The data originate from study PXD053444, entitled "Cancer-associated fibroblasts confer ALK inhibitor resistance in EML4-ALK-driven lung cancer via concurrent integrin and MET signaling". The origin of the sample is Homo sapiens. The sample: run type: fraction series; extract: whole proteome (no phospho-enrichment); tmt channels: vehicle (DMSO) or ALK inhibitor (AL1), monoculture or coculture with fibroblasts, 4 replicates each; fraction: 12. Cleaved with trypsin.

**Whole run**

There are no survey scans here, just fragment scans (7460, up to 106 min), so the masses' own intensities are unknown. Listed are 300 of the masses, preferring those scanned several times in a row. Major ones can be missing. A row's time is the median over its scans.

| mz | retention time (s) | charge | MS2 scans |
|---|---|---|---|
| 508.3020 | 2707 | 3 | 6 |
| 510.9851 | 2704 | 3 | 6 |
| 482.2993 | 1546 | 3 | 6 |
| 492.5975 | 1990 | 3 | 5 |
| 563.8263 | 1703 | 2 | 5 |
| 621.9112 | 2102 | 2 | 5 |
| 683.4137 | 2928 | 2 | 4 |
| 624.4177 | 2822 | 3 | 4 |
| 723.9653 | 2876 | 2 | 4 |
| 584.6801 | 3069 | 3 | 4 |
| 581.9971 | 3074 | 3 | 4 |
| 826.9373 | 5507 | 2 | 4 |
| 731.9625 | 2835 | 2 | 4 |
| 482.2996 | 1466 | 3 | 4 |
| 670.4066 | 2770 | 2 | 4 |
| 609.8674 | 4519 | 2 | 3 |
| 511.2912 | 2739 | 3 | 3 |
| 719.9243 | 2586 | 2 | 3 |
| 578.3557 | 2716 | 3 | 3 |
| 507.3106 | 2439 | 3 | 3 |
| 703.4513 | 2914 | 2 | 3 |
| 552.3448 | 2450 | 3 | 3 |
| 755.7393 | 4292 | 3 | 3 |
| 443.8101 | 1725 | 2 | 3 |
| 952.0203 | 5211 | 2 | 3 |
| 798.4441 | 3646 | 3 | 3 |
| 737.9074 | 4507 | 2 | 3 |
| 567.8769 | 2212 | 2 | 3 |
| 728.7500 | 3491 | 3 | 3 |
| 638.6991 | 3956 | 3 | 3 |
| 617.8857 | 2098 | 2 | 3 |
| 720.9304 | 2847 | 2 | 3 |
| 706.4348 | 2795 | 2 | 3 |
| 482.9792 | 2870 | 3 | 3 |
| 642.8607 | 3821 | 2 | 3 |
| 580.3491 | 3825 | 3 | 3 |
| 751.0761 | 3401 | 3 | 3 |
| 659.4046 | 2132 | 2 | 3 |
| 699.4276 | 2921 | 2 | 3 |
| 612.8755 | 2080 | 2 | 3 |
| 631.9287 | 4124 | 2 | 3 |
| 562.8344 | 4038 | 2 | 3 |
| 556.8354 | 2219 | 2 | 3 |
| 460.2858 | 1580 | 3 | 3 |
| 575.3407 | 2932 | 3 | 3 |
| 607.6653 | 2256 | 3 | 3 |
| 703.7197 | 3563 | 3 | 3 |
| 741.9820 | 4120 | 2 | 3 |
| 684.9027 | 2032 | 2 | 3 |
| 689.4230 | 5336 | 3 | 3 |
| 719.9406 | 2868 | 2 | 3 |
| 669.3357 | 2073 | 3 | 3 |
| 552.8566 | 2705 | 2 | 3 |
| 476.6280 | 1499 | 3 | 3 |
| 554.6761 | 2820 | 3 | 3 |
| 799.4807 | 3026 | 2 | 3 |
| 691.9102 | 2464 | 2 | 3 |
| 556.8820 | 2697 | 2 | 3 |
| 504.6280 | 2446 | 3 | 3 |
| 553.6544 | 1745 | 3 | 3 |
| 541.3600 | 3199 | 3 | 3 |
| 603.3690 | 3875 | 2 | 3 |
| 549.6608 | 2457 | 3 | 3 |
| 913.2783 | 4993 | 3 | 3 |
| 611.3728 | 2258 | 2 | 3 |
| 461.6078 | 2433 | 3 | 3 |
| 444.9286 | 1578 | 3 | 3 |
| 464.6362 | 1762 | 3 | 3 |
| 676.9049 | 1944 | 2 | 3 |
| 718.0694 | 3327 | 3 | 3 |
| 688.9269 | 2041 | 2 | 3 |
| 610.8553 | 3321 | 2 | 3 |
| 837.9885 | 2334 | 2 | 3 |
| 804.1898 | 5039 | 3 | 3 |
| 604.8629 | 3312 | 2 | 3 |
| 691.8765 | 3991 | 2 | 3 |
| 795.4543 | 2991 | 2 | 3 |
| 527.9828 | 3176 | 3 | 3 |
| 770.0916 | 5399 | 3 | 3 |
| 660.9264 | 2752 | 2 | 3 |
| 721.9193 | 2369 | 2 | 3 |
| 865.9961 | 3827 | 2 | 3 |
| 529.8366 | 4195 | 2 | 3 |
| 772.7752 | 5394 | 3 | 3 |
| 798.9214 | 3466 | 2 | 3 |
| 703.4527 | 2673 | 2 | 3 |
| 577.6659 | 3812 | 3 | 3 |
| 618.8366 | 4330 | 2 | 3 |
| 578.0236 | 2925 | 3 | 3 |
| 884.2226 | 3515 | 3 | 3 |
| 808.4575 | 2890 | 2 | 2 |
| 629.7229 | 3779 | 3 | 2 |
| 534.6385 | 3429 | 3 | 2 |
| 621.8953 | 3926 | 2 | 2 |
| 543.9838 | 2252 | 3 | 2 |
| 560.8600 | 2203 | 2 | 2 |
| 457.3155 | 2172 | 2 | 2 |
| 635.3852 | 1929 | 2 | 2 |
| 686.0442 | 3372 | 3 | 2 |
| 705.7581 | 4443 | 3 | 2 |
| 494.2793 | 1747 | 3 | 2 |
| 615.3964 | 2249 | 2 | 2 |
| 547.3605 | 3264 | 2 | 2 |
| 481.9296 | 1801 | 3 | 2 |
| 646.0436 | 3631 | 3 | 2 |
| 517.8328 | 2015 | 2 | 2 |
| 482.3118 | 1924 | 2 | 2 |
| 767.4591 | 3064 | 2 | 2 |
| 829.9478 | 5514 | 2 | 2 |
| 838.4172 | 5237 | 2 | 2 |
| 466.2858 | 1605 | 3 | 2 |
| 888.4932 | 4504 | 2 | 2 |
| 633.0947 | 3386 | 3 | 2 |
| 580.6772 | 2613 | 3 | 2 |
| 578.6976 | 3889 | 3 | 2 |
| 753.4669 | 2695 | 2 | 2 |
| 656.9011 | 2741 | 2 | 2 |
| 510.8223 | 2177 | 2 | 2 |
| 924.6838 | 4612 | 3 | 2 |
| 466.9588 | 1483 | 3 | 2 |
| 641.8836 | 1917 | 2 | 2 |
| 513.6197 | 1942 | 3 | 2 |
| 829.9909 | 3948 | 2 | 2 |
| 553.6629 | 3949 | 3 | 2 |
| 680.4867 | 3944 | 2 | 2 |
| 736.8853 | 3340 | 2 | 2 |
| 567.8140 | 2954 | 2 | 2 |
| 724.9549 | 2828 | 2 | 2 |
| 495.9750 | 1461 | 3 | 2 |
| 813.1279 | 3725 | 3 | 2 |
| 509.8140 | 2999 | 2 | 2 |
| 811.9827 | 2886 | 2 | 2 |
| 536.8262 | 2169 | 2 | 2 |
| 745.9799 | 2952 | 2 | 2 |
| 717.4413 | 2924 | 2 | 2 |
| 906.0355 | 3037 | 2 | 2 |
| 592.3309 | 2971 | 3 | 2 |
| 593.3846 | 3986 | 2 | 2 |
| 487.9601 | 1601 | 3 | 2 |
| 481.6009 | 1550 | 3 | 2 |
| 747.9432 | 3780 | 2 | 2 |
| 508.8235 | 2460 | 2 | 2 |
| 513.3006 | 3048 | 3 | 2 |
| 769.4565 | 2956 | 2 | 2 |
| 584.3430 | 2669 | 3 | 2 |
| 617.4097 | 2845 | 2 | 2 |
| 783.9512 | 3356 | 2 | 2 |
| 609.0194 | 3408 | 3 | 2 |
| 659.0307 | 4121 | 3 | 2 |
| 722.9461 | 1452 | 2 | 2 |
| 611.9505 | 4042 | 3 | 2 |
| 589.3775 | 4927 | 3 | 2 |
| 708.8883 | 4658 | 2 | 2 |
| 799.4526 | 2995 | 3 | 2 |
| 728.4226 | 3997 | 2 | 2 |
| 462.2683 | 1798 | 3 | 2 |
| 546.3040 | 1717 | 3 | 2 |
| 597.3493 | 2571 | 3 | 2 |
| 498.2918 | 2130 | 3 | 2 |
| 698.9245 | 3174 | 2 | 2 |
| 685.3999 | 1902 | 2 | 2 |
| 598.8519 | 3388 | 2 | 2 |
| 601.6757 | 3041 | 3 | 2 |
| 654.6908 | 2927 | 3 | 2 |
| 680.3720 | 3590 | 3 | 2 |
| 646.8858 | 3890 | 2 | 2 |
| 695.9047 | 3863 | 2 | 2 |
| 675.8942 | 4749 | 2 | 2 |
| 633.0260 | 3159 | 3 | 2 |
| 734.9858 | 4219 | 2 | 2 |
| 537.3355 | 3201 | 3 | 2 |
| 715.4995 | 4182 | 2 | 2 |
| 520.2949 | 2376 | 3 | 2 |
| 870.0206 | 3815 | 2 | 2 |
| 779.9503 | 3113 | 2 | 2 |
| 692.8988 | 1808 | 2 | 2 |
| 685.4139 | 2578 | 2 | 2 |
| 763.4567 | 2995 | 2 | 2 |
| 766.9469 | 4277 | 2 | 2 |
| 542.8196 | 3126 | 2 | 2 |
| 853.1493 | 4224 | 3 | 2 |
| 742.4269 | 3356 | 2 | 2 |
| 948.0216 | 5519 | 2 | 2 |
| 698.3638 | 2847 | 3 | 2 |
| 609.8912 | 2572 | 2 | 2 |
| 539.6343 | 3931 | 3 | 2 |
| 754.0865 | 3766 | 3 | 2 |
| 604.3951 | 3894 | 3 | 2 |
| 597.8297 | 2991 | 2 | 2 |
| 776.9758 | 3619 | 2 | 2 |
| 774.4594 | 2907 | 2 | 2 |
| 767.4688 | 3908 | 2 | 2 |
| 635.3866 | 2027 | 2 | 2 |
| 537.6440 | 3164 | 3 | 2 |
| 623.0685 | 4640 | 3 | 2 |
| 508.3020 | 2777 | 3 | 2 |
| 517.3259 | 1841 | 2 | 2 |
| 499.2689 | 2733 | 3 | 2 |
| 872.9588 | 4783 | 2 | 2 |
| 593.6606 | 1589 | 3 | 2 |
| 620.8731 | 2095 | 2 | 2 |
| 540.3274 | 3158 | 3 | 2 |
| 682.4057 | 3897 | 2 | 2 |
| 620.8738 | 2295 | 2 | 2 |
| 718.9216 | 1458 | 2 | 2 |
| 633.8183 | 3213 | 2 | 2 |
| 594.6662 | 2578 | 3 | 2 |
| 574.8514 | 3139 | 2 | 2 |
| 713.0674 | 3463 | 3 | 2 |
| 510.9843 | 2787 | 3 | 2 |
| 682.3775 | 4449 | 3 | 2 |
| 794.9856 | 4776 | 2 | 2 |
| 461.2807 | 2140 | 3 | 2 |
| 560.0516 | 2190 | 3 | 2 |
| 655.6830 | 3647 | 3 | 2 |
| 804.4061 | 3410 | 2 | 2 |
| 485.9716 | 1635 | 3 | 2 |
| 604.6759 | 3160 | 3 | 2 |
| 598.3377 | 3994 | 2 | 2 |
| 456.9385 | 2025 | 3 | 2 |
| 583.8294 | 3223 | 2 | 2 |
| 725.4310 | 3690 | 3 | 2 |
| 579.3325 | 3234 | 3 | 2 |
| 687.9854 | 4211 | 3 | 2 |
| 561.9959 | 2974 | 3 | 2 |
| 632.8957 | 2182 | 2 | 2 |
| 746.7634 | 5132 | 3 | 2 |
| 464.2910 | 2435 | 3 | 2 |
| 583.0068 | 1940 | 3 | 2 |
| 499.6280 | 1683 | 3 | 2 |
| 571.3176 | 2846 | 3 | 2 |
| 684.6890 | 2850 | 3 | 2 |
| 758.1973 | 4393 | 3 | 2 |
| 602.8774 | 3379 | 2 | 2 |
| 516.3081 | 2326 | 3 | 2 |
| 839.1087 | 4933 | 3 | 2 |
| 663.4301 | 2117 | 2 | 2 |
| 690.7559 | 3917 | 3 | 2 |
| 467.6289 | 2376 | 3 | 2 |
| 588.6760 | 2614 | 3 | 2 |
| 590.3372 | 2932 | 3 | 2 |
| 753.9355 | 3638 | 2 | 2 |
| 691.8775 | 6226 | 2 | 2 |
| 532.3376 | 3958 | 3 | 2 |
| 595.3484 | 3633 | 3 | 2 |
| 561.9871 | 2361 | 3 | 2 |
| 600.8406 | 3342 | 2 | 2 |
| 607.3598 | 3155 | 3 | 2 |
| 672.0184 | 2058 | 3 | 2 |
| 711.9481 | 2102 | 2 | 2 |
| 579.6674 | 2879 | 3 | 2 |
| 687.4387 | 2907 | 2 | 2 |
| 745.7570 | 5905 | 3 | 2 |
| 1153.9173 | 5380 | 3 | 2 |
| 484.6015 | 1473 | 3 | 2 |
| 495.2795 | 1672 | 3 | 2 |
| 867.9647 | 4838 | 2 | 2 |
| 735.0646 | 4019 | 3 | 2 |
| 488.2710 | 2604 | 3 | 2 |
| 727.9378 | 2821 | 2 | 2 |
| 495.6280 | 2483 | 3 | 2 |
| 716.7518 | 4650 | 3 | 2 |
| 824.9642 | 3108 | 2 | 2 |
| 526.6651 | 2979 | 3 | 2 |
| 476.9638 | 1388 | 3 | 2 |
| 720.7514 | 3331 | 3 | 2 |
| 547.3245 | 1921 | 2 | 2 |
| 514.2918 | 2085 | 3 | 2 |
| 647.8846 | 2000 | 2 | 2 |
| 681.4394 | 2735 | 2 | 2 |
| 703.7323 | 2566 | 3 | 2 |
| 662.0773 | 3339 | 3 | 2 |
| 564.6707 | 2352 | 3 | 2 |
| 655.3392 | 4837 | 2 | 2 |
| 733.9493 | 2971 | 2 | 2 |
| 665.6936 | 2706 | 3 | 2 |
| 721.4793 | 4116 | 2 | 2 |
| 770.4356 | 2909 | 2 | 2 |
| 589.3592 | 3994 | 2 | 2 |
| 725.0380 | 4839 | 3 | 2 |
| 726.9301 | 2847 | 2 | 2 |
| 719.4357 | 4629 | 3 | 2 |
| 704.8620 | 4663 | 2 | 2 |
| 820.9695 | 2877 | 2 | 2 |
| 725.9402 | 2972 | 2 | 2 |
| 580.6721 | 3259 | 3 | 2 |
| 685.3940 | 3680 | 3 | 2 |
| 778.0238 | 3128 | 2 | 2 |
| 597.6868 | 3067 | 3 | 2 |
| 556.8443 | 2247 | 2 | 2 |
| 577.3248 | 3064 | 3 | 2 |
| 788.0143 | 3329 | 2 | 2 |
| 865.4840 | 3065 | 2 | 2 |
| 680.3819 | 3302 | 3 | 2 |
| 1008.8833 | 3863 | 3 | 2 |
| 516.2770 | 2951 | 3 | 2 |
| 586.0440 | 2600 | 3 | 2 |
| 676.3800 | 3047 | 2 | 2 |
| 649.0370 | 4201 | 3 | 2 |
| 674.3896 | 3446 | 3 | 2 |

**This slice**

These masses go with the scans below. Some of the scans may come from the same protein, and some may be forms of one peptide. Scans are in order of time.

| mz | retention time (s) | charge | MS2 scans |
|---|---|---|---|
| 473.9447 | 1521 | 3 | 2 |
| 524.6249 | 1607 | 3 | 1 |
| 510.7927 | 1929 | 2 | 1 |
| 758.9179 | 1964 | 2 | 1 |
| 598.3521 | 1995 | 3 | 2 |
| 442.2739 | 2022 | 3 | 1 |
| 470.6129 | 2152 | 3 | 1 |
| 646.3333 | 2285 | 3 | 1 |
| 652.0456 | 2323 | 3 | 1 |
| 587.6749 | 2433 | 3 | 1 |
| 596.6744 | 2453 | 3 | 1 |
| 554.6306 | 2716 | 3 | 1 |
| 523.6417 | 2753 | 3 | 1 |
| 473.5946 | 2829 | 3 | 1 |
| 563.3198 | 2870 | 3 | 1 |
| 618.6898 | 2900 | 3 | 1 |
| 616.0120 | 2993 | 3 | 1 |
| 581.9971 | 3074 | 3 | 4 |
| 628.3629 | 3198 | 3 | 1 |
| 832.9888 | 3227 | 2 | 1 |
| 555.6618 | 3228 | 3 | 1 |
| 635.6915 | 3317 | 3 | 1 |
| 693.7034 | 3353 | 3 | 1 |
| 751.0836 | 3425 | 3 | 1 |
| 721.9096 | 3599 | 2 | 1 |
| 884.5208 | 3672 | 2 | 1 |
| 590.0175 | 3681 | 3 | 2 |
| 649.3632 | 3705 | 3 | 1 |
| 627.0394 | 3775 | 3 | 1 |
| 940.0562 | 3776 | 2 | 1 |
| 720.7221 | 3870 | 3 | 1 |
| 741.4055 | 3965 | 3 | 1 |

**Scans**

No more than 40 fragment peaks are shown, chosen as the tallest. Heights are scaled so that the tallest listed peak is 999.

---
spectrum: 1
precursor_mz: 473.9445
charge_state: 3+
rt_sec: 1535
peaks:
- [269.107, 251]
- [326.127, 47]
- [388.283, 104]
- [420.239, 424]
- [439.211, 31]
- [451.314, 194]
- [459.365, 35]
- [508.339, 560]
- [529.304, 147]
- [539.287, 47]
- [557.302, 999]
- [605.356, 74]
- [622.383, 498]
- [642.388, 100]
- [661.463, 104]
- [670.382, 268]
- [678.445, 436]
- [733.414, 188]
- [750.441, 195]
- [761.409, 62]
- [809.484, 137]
Likeliest peptide: [TMTpro]-DHIQNGK[TMTpro]
Reliability: 0.99
Other candidates: none in contention
Protein: Nucleolar RNA helicase 2 (DDX21, Q9NR30)
Matched peaks:
- 420.239: b1
- 451.314: y1
- 508.339: y2
- 529.304: a2
- 539.287: b2-H2O
- 557.302: b2
- 605.356: y3-NH3
- 622.383: y3
- 642.388: a3
- 670.382: b3
- 733.414: y4-NH3
- 750.441: y4

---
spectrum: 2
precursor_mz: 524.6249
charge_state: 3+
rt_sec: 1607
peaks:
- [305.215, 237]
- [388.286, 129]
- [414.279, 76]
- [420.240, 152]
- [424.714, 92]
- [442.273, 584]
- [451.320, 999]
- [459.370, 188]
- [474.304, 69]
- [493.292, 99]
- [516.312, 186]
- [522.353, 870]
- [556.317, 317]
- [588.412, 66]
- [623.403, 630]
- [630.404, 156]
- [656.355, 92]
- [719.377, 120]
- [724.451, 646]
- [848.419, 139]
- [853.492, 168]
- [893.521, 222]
Likeliest peptide: [TMTpro]-HNYETTAK[TMTpro]
Reliability: 0.99
Other candidates: none in contention
Protein: Sarcolemmal membrane-associated protein (SLMAP, Q14BN4)
Matched peaks:
- 305.215: whole tag
- 414.279: a1
- 424.714: b4^2
- 442.273: b1
- 451.320: y1
- 522.353: y2
- 556.317: b2
- 623.403: y3
- 719.377: b3
- 724.451: y4
- 848.419: b4
- 853.492: y5

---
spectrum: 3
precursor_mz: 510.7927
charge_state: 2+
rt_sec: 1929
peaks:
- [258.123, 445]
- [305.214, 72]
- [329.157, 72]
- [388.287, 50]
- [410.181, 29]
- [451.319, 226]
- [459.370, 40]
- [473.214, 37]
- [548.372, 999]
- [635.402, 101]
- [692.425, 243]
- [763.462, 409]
Likeliest peptide: AWAGSPK[TMTpro]
Reliability: 0.99
Other candidates: none in contention
Protein: D-3-phosphoglycerate dehydrogenase (PHGDH, O43175)
Matched peaks:
- 258.123: b2
- 305.214: whole tag
- 329.157: b3
- 451.319: y1
- 473.214: b5
- 548.372: y2
- 635.402: y3
- 692.425: y4
- 763.462: y5

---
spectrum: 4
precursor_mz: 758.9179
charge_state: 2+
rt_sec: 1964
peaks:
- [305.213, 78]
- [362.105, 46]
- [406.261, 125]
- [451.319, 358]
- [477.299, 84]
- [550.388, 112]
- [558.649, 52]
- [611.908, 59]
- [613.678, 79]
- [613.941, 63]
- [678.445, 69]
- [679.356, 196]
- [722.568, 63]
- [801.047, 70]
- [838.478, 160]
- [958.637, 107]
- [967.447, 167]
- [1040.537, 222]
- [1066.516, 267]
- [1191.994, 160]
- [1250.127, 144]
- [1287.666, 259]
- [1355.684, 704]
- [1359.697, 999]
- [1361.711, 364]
Likeliest peptide: [TMTpro]-TASDC[Carbamidomethyl]GAVK[TMTpro]
Reliability: 0.99
Other candidates: none in contention
Protein: Prosaposin (PSAP, P07602)
Matched peaks:
- 305.213: whole tag
- 406.261: b1
- 451.319: y1
- 477.299: b2
- 550.388: y2
- 678.445: y4
- 679.356: b4
- 838.478: y5
- 967.447: b7
- 1040.537: y7
- 1066.516: b8

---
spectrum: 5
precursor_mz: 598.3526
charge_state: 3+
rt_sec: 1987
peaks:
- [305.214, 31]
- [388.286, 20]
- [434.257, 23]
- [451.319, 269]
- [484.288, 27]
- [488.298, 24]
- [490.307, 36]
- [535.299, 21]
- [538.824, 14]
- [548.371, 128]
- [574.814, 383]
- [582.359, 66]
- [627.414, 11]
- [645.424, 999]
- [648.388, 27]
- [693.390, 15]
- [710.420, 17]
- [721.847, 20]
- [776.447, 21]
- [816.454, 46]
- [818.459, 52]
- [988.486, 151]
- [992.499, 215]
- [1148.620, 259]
Likeliest peptide: [TMTpro]-ETLQRTDPPK[TMTpro]
Reliability: 0.99
Other candidates: none in contention
Protein: HLA class I histocompatibility antigen, A alpha chain (HLA-A, P04439)
Matched peaks:
- 305.214: whole tag
- 434.257: b1
- 451.319: y1
- 535.299: b2
- 548.371: y2
- 574.814: b7^2
- 627.414: y3-H2O
- 645.424: y3
- 648.388: b3
- 776.447: b4
- 1148.620: b7

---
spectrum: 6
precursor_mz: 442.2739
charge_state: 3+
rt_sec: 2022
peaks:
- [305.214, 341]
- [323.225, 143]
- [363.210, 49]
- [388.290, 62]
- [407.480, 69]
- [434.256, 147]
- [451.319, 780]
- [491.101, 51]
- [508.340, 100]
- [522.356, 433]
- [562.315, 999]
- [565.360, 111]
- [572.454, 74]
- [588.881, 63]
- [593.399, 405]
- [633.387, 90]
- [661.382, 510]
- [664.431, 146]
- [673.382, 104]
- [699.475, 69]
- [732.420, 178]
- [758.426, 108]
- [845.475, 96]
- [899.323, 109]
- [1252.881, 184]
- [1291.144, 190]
Likeliest peptide: [TMTpro]-EQVAAAK[TMTpro]
Reliability: 0.99
Other candidates: none in contention
Protein: Golgin subfamily A member 3 (GOLGA3, Q08378)
Matched peaks:
- 305.214: whole tag
- 434.256: b1
- 451.319: y1
- 522.356: y2
- 562.315: b2
- 593.399: y3
- 633.387: a3
- 661.382: b3
- 664.431: y4
- 732.420: b4

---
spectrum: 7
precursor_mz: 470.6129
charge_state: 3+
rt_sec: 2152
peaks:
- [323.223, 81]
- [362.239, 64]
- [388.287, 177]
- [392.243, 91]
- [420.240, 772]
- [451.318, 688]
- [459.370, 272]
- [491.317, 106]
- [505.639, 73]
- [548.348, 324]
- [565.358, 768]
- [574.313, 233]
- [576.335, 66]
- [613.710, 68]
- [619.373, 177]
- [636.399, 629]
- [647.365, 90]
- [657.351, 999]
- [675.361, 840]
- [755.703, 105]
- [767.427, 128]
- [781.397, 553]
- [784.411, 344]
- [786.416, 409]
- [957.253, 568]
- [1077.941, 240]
Likeliest peptide: [TMTpro]-DPGTVANK[TMTpro]
Reliability: 0.99
Other candidates: none in contention
Protein: Signal transducing adapter molecule 1 (STAM, Q92783)
Matched peaks:
- 392.243: a1
- 420.240: b1
- 451.318: y1
- 565.358: y2
- 574.313: b3
- 619.373: y3-NH3
- 636.399: y3
- 647.365: a4
- 657.351: b4-H2O
- 675.361: b4

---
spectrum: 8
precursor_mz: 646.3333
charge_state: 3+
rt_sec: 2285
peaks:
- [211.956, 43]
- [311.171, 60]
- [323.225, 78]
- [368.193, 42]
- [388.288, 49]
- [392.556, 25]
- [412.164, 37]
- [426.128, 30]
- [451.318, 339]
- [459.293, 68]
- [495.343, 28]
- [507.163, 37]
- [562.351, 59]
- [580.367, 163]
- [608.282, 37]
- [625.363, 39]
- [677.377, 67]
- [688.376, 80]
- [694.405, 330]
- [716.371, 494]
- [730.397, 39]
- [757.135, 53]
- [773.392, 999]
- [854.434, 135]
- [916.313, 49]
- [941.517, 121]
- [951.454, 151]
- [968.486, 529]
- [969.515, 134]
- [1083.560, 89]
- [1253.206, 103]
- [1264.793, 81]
Likeliest peptide: [TMTpro]-GPPC[Carbamidomethyl]GPVNC[Carbamidomethyl]NEK[TMTpro]
Reliability: 0.99
Other candidates: none in contention
Protein: Proteasome activator complex subunit 1 (PSME1, Q06323)
Matched peaks:
- 311.171: int(PVN)
- 368.193: int(GPVN)
- 412.164: int(PPC[Carbamidomethyl]G)
- 451.318: y1
- 459.293: b2
- 562.351: y2-H2O
- 580.367: y2
- 608.282: int(PPC[Carbamidomethyl]GPV)
- 677.377: y3-NH3
- 688.376: a4
- 694.405: y3
- 716.371: b4
- 773.392: b5
- 854.434: y4
- 941.517: a7
- 951.454: y5-NH3
- 968.486: y5
- 969.515: b7
- 1083.560: b8

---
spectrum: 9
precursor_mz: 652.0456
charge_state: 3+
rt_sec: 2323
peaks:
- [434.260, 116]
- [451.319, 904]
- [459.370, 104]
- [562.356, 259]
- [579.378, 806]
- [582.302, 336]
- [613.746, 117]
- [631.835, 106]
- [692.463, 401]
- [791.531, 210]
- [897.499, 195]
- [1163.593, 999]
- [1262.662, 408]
Likeliest peptide: [TMTpro]-QRESAATDVLQK[TMTpro]
Reliability: 0.90
Other candidates: none in contention
Protein: DnaJ homolog subfamily C member 11 (DNAJC11, Q9NVH1)
Matched peaks:
- 451.319: y1
- 562.356: y2-NH3
- 579.378: y2
- 582.302: b8^2
- 631.835: b9^2
- 692.463: y3
- 791.531: y4
- 1163.593: b8
- 1262.662: b9

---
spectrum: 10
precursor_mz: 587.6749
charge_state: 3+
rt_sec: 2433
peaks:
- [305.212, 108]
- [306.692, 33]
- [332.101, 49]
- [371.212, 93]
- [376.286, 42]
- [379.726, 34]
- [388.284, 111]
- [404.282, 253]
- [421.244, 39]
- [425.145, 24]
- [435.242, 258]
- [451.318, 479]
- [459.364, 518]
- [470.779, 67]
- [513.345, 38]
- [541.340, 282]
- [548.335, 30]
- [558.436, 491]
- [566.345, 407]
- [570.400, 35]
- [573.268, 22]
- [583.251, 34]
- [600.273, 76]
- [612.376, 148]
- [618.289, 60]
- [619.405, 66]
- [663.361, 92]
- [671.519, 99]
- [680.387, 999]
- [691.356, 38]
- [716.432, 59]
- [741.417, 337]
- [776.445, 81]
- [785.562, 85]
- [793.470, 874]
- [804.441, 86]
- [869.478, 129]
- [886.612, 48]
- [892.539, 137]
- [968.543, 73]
Likeliest peptide: [TMTpro]-VHAEQVLNDK[TMTpro]
Reliability: 0.99
Other candidates: none in contention
Protein: Melanoma inhibitory activity protein 2 (MIA2, Q96PC5) (or a close relative)
Matched peaks:
- 305.212: whole tag
- 306.692: b3^2
- 371.212: b4^2
- 376.286: a1
- 404.282: b1
- 435.242: b5^2
- 451.318: y1
- 513.345: a2
- 541.340: b2
- 548.335: y2-H2O
- 566.345: y2
- 612.376: b3
- 663.361: y3-NH3
- 680.387: y3
- 741.417: b4
- 776.445: y4-NH3
- 793.470: y4
- 869.478: b5
- 892.539: y5
- 968.543: b6

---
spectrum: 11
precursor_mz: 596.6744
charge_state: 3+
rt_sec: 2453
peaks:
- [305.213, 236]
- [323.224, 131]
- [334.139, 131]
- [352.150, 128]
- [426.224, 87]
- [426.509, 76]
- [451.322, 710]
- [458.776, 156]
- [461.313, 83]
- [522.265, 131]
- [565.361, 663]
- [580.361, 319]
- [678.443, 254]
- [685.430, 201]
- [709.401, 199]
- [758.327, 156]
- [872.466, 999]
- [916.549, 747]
Likeliest peptide: [TMTpro]-RQLVDYEEK[TMTpro]
Reliability: 0.98
Other candidates: none in contention
Protein: Vacuolar protein sorting-associated protein 53 homolog (VPS53, Q5VIR6)
Matched peaks:
- 305.213: whole tag
- 451.322: y1
- 458.776: b5^2
- 461.313: b1
- 580.361: y2
- 685.430: b3-NH3
- 709.401: y3
- 872.466: y4
- 916.549: b5

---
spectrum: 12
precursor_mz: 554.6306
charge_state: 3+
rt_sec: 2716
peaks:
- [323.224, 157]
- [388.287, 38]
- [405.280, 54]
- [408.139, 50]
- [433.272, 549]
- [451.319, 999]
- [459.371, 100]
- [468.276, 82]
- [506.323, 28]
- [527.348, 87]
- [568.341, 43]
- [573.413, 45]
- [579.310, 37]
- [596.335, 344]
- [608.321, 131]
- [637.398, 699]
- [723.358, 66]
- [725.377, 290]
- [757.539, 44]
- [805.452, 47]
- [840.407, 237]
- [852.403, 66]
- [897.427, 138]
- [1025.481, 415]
Likeliest peptide: [TMTpro]-QYEDGQWK[TMTpro]
Reliability: 0.99
Other candidates: none in contention
Protein: Myosin phosphatase Rho-interacting protein (MPRIP, Q6WCQ1)
Matched peaks:
- 405.280: a1
- 408.139: int(YED)
- 433.272: b1
- 451.319: y1
- 568.341: a2
- 579.310: b2-NH3
- 596.335: b2
- 637.398: y2
- 725.377: b3
- 805.452: y4-NH3
- 840.407: b4
- 897.427: b5
- 1025.481: b6

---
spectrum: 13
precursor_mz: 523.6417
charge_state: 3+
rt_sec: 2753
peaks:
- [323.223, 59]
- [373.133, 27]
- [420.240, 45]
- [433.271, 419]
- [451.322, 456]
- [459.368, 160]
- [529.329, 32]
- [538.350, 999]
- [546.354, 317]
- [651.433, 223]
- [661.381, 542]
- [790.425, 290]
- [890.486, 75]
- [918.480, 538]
Likeliest peptide: [TMTpro]-QLDEQLSK[TMTpro]
Reliability: 0.99
Other candidates: none in contention
Protein: Golgin subfamily A member 3 (GOLGA3, Q08378)
Matched peaks:
- 373.133: int(DEQ)
- 433.271: b1
- 451.322: y1
- 529.329: b2-NH3
- 538.350: y2
- 546.354: b2
- 651.433: y3
- 661.381: b3
- 790.425: b4
- 890.486: a5
- 918.480: b5

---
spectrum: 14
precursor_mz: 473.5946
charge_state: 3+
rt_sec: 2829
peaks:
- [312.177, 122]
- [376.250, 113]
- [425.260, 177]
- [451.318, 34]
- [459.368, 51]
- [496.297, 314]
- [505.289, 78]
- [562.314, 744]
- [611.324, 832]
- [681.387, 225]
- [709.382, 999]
Likeliest peptide: [TMTpro]-AEGFVDALHR
Reliability: 0.99
Other candidates: none in contention
Protein: Far upstream element-binding protein 3 (FUBP3, Q96I24)
Matched peaks:
- 312.177: y2
- 376.250: b1
- 425.260: y3
- 496.297: y4
- 505.289: b2
- 562.314: b3
- 611.324: y5
- 681.387: a4
- 709.382: b4

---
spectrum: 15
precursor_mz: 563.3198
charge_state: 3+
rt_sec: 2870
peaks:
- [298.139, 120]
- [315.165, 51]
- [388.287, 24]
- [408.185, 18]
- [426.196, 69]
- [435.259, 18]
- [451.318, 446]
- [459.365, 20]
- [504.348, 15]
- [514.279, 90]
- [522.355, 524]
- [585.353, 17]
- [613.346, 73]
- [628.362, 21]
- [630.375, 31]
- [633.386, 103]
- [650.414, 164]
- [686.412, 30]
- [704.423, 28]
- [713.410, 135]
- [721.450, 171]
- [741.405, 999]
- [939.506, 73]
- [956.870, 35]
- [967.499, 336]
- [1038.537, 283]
Likeliest peptide: [Acetyl]-AMLRVQPEAQAK[TMTpro]
Reliability: 0.99
Other candidates: none in contention
Protein: Proteasome activator complex subunit 1 (PSME1, Q06323)
Matched peaks:
- 298.139: int(PEA)
- 426.196: int(QPEA)
- 451.318: y1
- 504.348: y2-H2O
- 514.279: b4
- 522.355: y2
- 585.353: a5
- 613.346: b5
- 633.386: y3-NH3
- 650.414: y3
- 704.423: y4-NH3
- 713.410: a6
- 721.450: y4
- 741.405: b6
- 939.506: a8
- 967.499: b8
- 1038.537: b9

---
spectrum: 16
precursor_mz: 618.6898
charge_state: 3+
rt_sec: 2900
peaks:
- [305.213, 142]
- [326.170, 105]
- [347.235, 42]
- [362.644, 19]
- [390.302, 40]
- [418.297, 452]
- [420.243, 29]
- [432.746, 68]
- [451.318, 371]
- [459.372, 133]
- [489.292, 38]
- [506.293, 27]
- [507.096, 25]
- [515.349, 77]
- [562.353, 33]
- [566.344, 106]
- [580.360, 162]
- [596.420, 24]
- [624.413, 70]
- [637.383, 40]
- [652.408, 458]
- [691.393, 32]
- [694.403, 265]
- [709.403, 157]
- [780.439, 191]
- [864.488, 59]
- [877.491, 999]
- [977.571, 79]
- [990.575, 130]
Likeliest peptide: [TMTpro]-LPHPDLPAEEK[TMTpro]
Reliability: 0.99
Other candidates: none in contention
Protein: Ubiquitin carboxyl-terminal hydrolase 39 (USP39, Q53GS9)
Matched peaks:
- 305.213: whole tag
- 326.170: int(PDL)
- 390.302: a1
- 418.297: b1
- 432.746: b5^2
- 451.318: y1
- 489.292: b6^2
- 515.349: b2
- 562.353: y2-H2O
- 580.360: y2
- 624.413: a3
- 652.408: b3
- 691.393: y3-H2O
- 709.403: y3
- 780.439: y4
- 864.488: b5
- 877.491: y5
- 977.571: b6
- 990.575: y6

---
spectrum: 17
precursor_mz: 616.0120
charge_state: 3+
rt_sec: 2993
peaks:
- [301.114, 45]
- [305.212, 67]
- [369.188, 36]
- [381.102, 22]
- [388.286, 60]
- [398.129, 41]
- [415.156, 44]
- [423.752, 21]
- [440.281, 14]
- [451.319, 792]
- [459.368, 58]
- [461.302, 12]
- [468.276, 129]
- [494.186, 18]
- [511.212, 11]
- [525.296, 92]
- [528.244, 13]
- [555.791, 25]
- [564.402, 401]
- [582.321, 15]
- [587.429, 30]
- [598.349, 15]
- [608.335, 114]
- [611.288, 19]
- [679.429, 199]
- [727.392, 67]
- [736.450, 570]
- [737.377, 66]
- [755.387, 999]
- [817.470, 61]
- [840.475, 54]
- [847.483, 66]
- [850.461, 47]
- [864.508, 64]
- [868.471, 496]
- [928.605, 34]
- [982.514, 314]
Likeliest peptide: [TMTpro]-YGTELNQGDLK[TMTpro]
Reliability: 0.99
Other candidates: none in contention
Protein: Striatin-3 (STRN3, Q13033)
Matched peaks:
- 301.114: int(QGD)
- 305.212: whole tag
- 415.156: int(NQGD)
- 423.752: y5-H2O^2
- 440.281: a1
- 451.319: y1
- 468.276: b1
- 525.296: b2
- 564.402: y2
- 598.349: a3
- 608.335: b3-H2O
- 679.429: y3
- 727.392: a4
- 736.450: y4
- 737.377: b4-H2O
- 755.387: b4
- 840.475: a5
- 847.483: y5-NH3
- 850.461: b5-H2O
- 864.508: y5
- 868.471: b5
- 982.514: b6

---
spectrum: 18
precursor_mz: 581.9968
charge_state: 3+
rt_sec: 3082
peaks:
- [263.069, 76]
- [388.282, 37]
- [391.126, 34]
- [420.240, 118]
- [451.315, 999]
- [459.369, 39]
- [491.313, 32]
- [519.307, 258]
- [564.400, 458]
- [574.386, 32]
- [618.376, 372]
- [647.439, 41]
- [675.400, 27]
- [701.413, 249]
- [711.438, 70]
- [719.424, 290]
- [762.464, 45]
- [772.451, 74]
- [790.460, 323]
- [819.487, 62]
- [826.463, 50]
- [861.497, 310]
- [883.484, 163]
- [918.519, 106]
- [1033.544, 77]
Likeliest peptide: [TMTpro]-DVVTAAGDM[Oxidation]LK[TMTpro]
Reliability: 0.99
Other candidates: none in contention
Protein: Prosaposin (PSAP, P07602)
Matched peaks:
- 263.069: int(DM[Oxidation])
- 391.126: int(AGDM[Oxidation])
- 420.240: b1
- 451.315: y1
- 491.313: a2
- 519.307: b2
- 564.400: y2
- 618.376: b3
- 647.439: y3-CH4SO
- 701.413: b4-H2O
- 711.438: y3
- 719.424: b4
- 762.464: a5
- 772.451: b5-H2O
- 790.460: b5
- 819.487: y5-CH4SO
- 826.463: y4
- 861.497: b6
- 883.484: y5
- 918.519: b7
- 1033.544: b8

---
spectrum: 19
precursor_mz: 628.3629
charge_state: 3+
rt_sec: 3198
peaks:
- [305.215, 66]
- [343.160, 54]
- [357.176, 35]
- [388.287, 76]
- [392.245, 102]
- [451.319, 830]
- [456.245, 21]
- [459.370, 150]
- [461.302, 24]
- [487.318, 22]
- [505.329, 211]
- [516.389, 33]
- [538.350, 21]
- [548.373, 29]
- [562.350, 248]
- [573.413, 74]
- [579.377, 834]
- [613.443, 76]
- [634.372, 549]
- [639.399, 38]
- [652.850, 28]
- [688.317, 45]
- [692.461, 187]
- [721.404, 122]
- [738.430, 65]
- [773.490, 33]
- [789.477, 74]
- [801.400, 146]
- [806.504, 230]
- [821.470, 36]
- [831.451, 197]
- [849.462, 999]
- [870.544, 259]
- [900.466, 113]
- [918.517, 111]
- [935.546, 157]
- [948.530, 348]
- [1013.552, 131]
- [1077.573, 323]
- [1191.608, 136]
Likeliest peptide: [TMTpro]-SLESQVENLQK[TMTpro]
Reliability: 0.99
Other candidates: none in contention
Protein: Nucleoprotein TPR (TPR, P12270)
Matched peaks:
- 305.215: whole tag
- 343.160: int(VEN)
- 357.176: int(QVE)
- 392.245: b1
- 451.319: y1
- 456.245: int(VENL)
- 487.318: b2-H2O
- 505.329: b2
- 562.350: y2-NH3
- 579.377: y2
- 634.372: b3
- 692.461: y3
- 721.404: b4
- 789.477: y4-NH3
- 806.504: y4
- 821.470: a5
- 831.451: b5-H2O
- 849.462: b5
- 918.517: y5-NH3
- 935.546: y5
- 948.530: b6
- 1077.573: b7
- 1191.608: b8

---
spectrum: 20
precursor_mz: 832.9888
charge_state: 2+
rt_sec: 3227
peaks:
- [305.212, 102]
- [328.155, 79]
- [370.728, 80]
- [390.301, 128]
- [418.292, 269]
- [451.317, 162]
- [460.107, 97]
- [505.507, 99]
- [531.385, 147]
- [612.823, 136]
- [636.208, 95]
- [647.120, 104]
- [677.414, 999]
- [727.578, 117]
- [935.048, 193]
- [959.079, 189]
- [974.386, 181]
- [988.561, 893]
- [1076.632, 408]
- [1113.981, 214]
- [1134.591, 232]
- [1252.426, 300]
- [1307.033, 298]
Likeliest peptide: [TMTpro]-LIENVDPEK[TMTpro]
Reliability: 0.90
Other candidates: none in contention
Protein: Gamma-soluble NSF attachment protein (NAPG, Q99747)
Matched peaks:
- 305.212: whole tag
- 390.301: a1
- 418.292: b1
- 451.317: y1
- 531.385: b2
- 677.414: y3
- 988.561: b6
- 1134.591: y7

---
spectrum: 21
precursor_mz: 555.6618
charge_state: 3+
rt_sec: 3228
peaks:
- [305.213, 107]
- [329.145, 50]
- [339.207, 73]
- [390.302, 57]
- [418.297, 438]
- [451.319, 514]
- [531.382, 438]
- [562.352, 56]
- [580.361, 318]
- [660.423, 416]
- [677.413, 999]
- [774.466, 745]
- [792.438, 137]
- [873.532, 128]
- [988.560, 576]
The same neutral mass as scan 20, at another charge and at about the same time. Shared peaks include scan 20's b1, b2, b6, y1 and y3.
Likeliest peptide: [TMTpro]-LIENVDPEK[TMTpro]
Reliability: 0.99
Other candidates: none in contention
Protein: Gamma-soluble NSF attachment protein (NAPG, Q99747)
Matched peaks:
- 305.213: whole tag
- 329.145: int(NVD)
- 339.207: y3^2
- 390.302: a1
- 418.297: b1
- 451.319: y1
- 531.382: b2
- 562.352: y2-H2O
- 580.361: y2
- 660.423: b3
- 677.413: y3
- 774.466: b4
- 792.438: y4
- 873.532: b5
- 988.560: b6

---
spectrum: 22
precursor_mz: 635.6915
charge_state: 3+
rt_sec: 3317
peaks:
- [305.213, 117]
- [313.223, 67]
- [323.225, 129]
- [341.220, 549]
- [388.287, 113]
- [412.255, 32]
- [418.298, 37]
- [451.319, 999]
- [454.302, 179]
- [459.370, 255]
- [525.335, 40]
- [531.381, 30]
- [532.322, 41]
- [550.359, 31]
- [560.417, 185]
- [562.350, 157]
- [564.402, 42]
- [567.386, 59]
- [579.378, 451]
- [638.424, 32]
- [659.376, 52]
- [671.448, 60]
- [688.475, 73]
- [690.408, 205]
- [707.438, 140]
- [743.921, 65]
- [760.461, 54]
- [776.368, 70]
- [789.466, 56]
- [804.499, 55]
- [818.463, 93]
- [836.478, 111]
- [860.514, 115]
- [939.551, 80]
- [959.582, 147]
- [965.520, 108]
Likeliest peptide: NLLLLANSTEEQQK[TMTpro]
Reliability: 0.99
Other candidates: none in contention
Protein: Rho-associated protein kinase 2 (ROCK2, O75116)
Matched peaks:
- 305.213: whole tag
- 313.223: a3
- 341.220: b3
- 412.255: int(LLAN)
- 451.319: y1
- 454.302: b4
- 550.359: b5-NH3
- 562.350: y2-NH3
- 567.386: b5
- 579.378: y2
- 638.424: b6
- 690.408: y3-NH3
- 707.438: y3
- 818.463: y4-H2O
- 836.478: y4
- 965.520: y5

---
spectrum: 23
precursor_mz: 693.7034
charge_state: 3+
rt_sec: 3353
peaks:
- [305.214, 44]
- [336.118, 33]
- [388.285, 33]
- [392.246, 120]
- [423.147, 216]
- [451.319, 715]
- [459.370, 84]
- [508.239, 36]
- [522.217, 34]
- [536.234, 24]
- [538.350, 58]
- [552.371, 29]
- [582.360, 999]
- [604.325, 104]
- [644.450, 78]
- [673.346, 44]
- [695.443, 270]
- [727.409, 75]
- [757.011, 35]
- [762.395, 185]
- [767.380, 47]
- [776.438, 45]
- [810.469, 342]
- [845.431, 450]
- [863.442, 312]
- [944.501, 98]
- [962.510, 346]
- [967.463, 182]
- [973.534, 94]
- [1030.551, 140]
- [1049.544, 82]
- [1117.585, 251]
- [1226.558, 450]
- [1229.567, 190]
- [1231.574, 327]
Likeliest peptide: [TMTpro]-SPDSATVSGYDIMK[TMTpro]
Reliability: 0.99
Other candidates: none in contention
Protein: Myosin phosphatase Rho-interacting protein (MPRIP, Q6WCQ1)
Matched peaks:
- 305.214: whole tag
- 336.118: int(GYD)
- 392.246: b1
- 451.319: y1
- 582.360: y2
- 604.325: b3
- 673.346: b4-H2O
- 695.443: y3
- 762.395: b5
- 810.469: y4
- 845.431: b6-H2O
- 863.442: b6
- 944.501: b7-H2O
- 962.510: b7
- 973.534: y5
- 1030.551: y6
- 1049.544: b8
- 1117.585: y7

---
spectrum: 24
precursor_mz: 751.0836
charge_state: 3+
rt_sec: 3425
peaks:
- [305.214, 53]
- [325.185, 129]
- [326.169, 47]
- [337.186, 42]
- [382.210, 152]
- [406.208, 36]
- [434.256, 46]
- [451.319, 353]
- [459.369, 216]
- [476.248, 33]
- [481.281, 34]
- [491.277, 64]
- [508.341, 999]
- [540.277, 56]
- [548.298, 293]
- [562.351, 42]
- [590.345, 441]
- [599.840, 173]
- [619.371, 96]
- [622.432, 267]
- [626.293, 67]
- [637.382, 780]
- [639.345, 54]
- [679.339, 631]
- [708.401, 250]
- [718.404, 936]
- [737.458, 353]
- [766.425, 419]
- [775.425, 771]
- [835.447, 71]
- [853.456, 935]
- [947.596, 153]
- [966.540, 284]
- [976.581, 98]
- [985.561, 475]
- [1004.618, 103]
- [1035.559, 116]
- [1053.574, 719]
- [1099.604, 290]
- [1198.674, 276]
Likeliest peptide: [TMTpro]-EGVQGPLNVSLSEEGK[TMTpro]
Reliability: 0.99
Other candidates: none in contention
Protein: Nucleoprotein TPR (TPR, P12270)
Matched peaks:
- 305.214: whole tag
- 325.185: int(PLN)
- 382.210: int(VQGP)
- 434.256: b1
- 451.319: y1
- 491.277: b2
- 508.341: y2
- 562.351: a3
- 590.345: b3
- 619.371: y3-H2O
- 637.382: y3
- 718.404: b4
- 766.425: y4
- 775.425: b5
- 835.447: y5-H2O
- 853.456: y5
- 966.540: y6
- 985.561: b7
- 1035.559: y7-H2O
- 1053.574: y7
- 1099.604: b8
- 1198.674: b9

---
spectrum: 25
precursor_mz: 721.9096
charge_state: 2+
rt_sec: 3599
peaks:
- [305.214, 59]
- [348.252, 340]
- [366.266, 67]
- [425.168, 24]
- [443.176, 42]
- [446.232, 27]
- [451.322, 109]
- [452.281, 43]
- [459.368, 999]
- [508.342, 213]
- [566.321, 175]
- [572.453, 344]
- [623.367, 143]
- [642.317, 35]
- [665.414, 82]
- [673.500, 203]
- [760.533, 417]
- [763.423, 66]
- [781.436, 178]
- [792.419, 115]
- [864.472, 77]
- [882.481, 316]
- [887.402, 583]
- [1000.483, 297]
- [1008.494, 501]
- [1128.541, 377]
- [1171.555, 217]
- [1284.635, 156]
Likeliest peptide: unknown

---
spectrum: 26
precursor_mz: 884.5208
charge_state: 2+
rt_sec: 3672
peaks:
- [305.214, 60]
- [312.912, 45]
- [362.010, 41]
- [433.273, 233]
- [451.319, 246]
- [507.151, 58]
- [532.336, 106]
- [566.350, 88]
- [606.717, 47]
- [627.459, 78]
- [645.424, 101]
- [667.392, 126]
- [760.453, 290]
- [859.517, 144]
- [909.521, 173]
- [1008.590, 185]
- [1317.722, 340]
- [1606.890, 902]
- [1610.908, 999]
Likeliest peptide: [TMTpro]-QVIDVLETDK[TMTpro]
Reliability: 0.99
Other candidates: none in contention
Protein: Nucleobindin-2 (NUCB2, P80303)
Matched peaks:
- 305.214: whole tag
- 433.273: b1
- 451.319: y1
- 566.350: y2
- 645.424: b3
- 667.392: y3
- 760.453: b4
- 859.517: b5
- 909.521: y5
- 1008.590: y6
- 1317.722: b9

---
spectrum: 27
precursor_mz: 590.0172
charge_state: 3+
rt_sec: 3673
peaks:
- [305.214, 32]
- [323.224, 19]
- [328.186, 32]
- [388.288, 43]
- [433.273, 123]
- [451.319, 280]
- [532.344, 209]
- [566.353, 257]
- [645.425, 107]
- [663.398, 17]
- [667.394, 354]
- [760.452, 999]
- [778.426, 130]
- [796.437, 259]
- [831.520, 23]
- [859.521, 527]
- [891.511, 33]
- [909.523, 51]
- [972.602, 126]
The same neutral mass as scan 26, at another charge and at about the same time. Shared peaks include that scan's b1, b3, b4, b5, y1, y2, y3 and y5.
Likeliest peptide: [TMTpro]-QVIDVLETDK[TMTpro]
Reliability: 0.99
Other candidates: none in contention
Protein: Nucleobindin-2 (NUCB2, P80303)
Matched peaks:
- 305.214: whole tag
- 328.186: int(VID)
- 433.273: b1
- 451.319: y1
- 532.344: b2
- 566.353: y2
- 645.425: b3
- 667.394: y3
- 760.452: b4
- 778.426: y4-H2O
- 796.437: y4
- 859.521: b5
- 891.511: y5-H2O
- 909.523: y5
- 972.602: b6

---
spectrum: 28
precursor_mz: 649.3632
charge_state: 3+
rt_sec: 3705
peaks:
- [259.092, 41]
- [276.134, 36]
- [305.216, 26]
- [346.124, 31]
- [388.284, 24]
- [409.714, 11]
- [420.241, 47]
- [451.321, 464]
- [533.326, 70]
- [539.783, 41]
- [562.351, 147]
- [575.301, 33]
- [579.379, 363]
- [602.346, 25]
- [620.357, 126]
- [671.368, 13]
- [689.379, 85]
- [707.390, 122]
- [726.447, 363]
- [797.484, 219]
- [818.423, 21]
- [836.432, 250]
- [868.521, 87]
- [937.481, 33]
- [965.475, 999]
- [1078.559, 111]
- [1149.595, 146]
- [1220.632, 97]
Likeliest peptide: [TMTpro]-DLSSEELAAFQK[TMTpro]
Reliability: 0.99
Other candidates: none in contention
Protein: Large ribosomal subunit protein uL11m (MRPL11, Q9Y3B7)
Matched peaks:
- 259.092: int(EE)
- 276.134: int(FQ)
- 305.216: whole tag
- 346.124: int(SEE)
- 420.241: b1
- 451.321: y1
- 533.326: b2
- 562.351: y2-NH3
- 579.379: y2
- 602.346: b3-H2O
- 620.357: b3
- 689.379: b4-H2O
- 707.390: b4
- 726.447: y3
- 797.484: y4
- 818.423: b5-H2O
- 836.432: b5
- 868.521: y5
- 937.481: a6
- 965.475: b6
- 1078.559: b7
- 1149.595: b8
- 1220.632: b9

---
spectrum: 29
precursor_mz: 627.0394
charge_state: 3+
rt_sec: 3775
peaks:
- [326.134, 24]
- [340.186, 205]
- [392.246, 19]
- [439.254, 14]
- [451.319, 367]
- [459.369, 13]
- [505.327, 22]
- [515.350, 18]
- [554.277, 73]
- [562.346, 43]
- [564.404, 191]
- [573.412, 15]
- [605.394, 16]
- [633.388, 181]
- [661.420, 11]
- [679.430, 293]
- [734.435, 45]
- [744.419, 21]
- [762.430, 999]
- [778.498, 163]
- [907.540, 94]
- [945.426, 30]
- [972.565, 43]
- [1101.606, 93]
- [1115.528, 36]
Likeliest peptide: [TMTpro]-SLGAEPLEVDLK[TMTpro]
Reliability: 0.99
Other candidates: none in contention
Protein: NAD(P) transhydrogenase, mitochondrial (NNT, Q13423)
Matched peaks:
- 340.186: int(EPL)
- 392.246: b1
- 439.254: int(PLEV)
- 451.319: y1
- 505.327: b2
- 554.277: int(PLEVD)
- 562.346: b3
- 564.404: y2
- 605.394: a4
- 633.388: b4
- 661.420: y3-H2O
- 679.430: y3
- 734.435: a5
- 744.419: b5-H2O
- 762.430: b5
- 778.498: y4
- 907.540: y5
- 972.565: b7
- 1101.606: b8

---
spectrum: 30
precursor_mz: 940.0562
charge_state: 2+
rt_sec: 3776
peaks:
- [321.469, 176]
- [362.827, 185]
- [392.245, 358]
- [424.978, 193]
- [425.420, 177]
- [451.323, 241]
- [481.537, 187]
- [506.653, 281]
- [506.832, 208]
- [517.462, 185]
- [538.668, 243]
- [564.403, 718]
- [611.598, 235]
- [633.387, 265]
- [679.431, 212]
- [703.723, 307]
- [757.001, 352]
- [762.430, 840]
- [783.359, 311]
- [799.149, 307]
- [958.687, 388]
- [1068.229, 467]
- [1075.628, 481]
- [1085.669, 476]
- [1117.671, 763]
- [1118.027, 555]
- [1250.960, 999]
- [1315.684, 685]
The same neutral mass as scan 29, at another charge and at about the same time. Shared peaks include scan 29's b1, b4, b5, y1, y2 and y3.
Likeliest peptide: [TMTpro]-SLGAEPLEVDLK[TMTpro]
Reliability: 0.99
Other candidates: none in contention
Protein: NAD(P) transhydrogenase, mitochondrial (NNT, Q13423)
Matched peaks:
- 392.245: b1
- 451.323: y1
- 564.403: y2
- 633.387: b4
- 679.431: y3
- 762.430: b5
- 1117.671: y7

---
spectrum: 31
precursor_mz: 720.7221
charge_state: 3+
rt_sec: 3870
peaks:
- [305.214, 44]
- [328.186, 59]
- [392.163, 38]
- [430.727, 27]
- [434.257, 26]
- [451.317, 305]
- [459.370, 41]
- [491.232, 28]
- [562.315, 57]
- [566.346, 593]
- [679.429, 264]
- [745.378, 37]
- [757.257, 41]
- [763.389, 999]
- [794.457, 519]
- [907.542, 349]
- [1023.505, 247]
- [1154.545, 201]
Likeliest peptide: [TMTpro]-EQSNPYMVLDIDK[TMTpro]
Reliability: 0.99
Other candidates: none in contention
Protein: Rho-associated protein kinase 2 (ROCK2, O75116)
Matched peaks:
- 305.214: whole tag
- 328.186: int(VLD)
- 392.163: int(PYM)
- 434.257: b1
- 451.317: y1
- 491.232: int(PYMV)
- 562.315: b2
- 566.346: y2
- 679.429: y3
- 745.378: b4-H2O
- 763.389: b4
- 794.457: y4
- 907.542: y5
- 1023.505: b6
- 1154.545: b7

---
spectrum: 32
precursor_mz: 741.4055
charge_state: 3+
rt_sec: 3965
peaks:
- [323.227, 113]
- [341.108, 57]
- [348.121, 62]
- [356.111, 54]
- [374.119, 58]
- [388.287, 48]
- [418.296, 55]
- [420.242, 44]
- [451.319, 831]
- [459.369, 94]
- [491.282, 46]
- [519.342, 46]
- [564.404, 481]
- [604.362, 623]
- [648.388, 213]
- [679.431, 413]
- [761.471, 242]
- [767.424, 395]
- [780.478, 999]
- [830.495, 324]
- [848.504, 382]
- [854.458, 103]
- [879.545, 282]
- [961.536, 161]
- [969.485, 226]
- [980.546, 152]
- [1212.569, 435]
Likeliest peptide: [TMTpro]-DAIYSDSSSLVTDLK[TMTpro]
Reliability: 0.99
Other candidates: none in contention
Protein: E3 ubiquitin-protein ligase MYCBP2 (MYCBP2, O75592)
Matched peaks:
- 420.242: b1
- 451.319: y1
- 491.282: b2
- 564.404: y2
- 604.362: b3
- 679.431: y3
- 767.424: b4
- 780.478: y4
- 854.458: b5
- 879.545: y5
- 969.485: b6
- 1212.569: b9-H2O

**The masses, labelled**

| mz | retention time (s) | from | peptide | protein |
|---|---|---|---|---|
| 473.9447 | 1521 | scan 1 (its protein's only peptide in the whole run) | [TMTpro]-DHIQNGK[TMTpro] | DDX21 (rests on one peptide) |
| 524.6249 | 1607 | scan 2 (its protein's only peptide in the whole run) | [TMTpro]-HNYETTAK[TMTpro] | SLMAP (rests on one peptide) |
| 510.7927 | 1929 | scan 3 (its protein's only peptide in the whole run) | AWAGSPK[TMTpro] | PHGDH (rests on one peptide) |
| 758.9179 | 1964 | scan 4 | [TMTpro]-TASDC[Carbamidomethyl]GAVK[TMTpro] | PSAP |
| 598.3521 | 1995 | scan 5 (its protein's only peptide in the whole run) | [TMTpro]-ETLQRTDPPK[TMTpro] | HLA-A (rests on one peptide) |
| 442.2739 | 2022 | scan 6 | [TMTpro]-EQVAAAK[TMTpro] | GOLGA3 |
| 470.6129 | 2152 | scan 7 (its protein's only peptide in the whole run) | [TMTpro]-DPGTVANK[TMTpro] | STAM (rests on one peptide) |
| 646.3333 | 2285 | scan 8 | [TMTpro]-GPPC[Carbamidomethyl]GPVNC[Carbamidomethyl]NEK[TMTpro] | PSME1 |
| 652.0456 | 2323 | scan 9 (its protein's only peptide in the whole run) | [TMTpro]-QRESAATDVLQK[TMTpro] | DNAJC11 (rests on one peptide) |
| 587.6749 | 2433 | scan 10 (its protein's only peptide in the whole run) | [TMTpro]-VHAEQVLNDK[TMTpro] | MIA2 (or a close relative) (rests on one peptide) |
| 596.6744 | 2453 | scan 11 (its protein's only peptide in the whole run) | [TMTpro]-RQLVDYEEK[TMTpro] | VPS53 (rests on one peptide) |
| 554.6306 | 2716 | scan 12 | [TMTpro]-QYEDGQWK[TMTpro] | MPRIP |
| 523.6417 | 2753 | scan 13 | [TMTpro]-QLDEQLSK[TMTpro] | GOLGA3 |
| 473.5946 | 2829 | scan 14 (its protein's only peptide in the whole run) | [TMTpro]-AEGFVDALHR | FUBP3 (rests on one peptide) |
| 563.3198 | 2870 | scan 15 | [Acetyl]-AMLRVQPEAQAK[TMTpro] | PSME1 |
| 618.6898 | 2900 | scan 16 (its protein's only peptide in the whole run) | [TMTpro]-LPHPDLPAEEK[TMTpro] | USP39 (rests on one peptide) |
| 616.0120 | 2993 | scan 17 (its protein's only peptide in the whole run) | [TMTpro]-YGTELNQGDLK[TMTpro] | STRN3 (rests on one peptide) |
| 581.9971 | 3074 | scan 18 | [TMTpro]-DVVTAAGDM[Oxidation]LK[TMTpro] | PSAP |
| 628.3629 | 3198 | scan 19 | [TMTpro]-SLESQVENLQK[TMTpro] | TPR |
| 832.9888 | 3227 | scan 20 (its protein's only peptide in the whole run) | [TMTpro]-LIENVDPEK[TMTpro] | NAPG (rests on one peptide) |
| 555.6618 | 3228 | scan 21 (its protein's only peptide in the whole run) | [TMTpro]-LIENVDPEK[TMTpro] | NAPG (rests on one peptide) |
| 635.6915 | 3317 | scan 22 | NLLLLANSTEEQQK[TMTpro] | ROCK2 |
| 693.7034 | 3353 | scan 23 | [TMTpro]-SPDSATVSGYDIMK[TMTpro] | MPRIP |
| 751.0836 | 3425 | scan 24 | [TMTpro]-EGVQGPLNVSLSEEGK[TMTpro] | TPR |
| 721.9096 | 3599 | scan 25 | no label | - |
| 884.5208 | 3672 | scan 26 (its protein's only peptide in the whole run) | [TMTpro]-QVIDVLETDK[TMTpro] | NUCB2 (rests on one peptide) |
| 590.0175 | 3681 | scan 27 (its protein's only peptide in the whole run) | [TMTpro]-QVIDVLETDK[TMTpro] | NUCB2 (rests on one peptide) |
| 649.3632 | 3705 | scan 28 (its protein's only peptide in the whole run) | [TMTpro]-DLSSEELAAFQK[TMTpro] | MRPL11 (rests on one peptide) |
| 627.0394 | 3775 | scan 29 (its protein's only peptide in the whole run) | [TMTpro]-SLGAEPLEVDLK[TMTpro] | NNT (rests on one peptide) |
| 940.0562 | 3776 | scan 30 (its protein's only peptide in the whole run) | [TMTpro]-SLGAEPLEVDLK[TMTpro] | NNT (rests on one peptide) |
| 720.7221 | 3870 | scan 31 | [TMTpro]-EQSNPYMVLDIDK[TMTpro] | ROCK2 |
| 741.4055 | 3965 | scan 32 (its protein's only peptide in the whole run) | [TMTpro]-DAIYSDSSSLVTDLK[TMTpro] | MYCBP2 (rests on one peptide) |

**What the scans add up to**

- Scans 4 and 18: 2 peptides of Prosaposin (PSAP, P07602). These scans cover residues 38-46 and 68-78 of its 524 residues.
- Scans 6 and 13: 2 peptides of Golgin subfamily A member 3 (GOLGA3, Q08378). These scans cover residues 1193-1199 and 1271-1278 of its 1498 residues.
- Scans 8 and 15: 2 peptides of Proteasome activator complex subunit 1 (PSME1, Q06323). These scans cover residues 2-13 and 98-109 of its 249 residues.
- Scans 12 and 23: 2 peptides of Myosin phosphatase Rho-interacting protein (MPRIP, Q6WCQ1). These scans cover residues 397-404 and 977-990 of its 1025 residues.
- Scans 19 and 24: 2 peptides of Nucleoprotein TPR (TPR, P12270). These scans cover residues 1176-1191 and 1492-1502 of its 2363 residues.
- Scans 22 and 31: 2 peptides of Rho-associated protein kinase 2 (ROCK2, O75116). These scans cover residues 1192-1204 and 1326-1339 of its 1388 residues.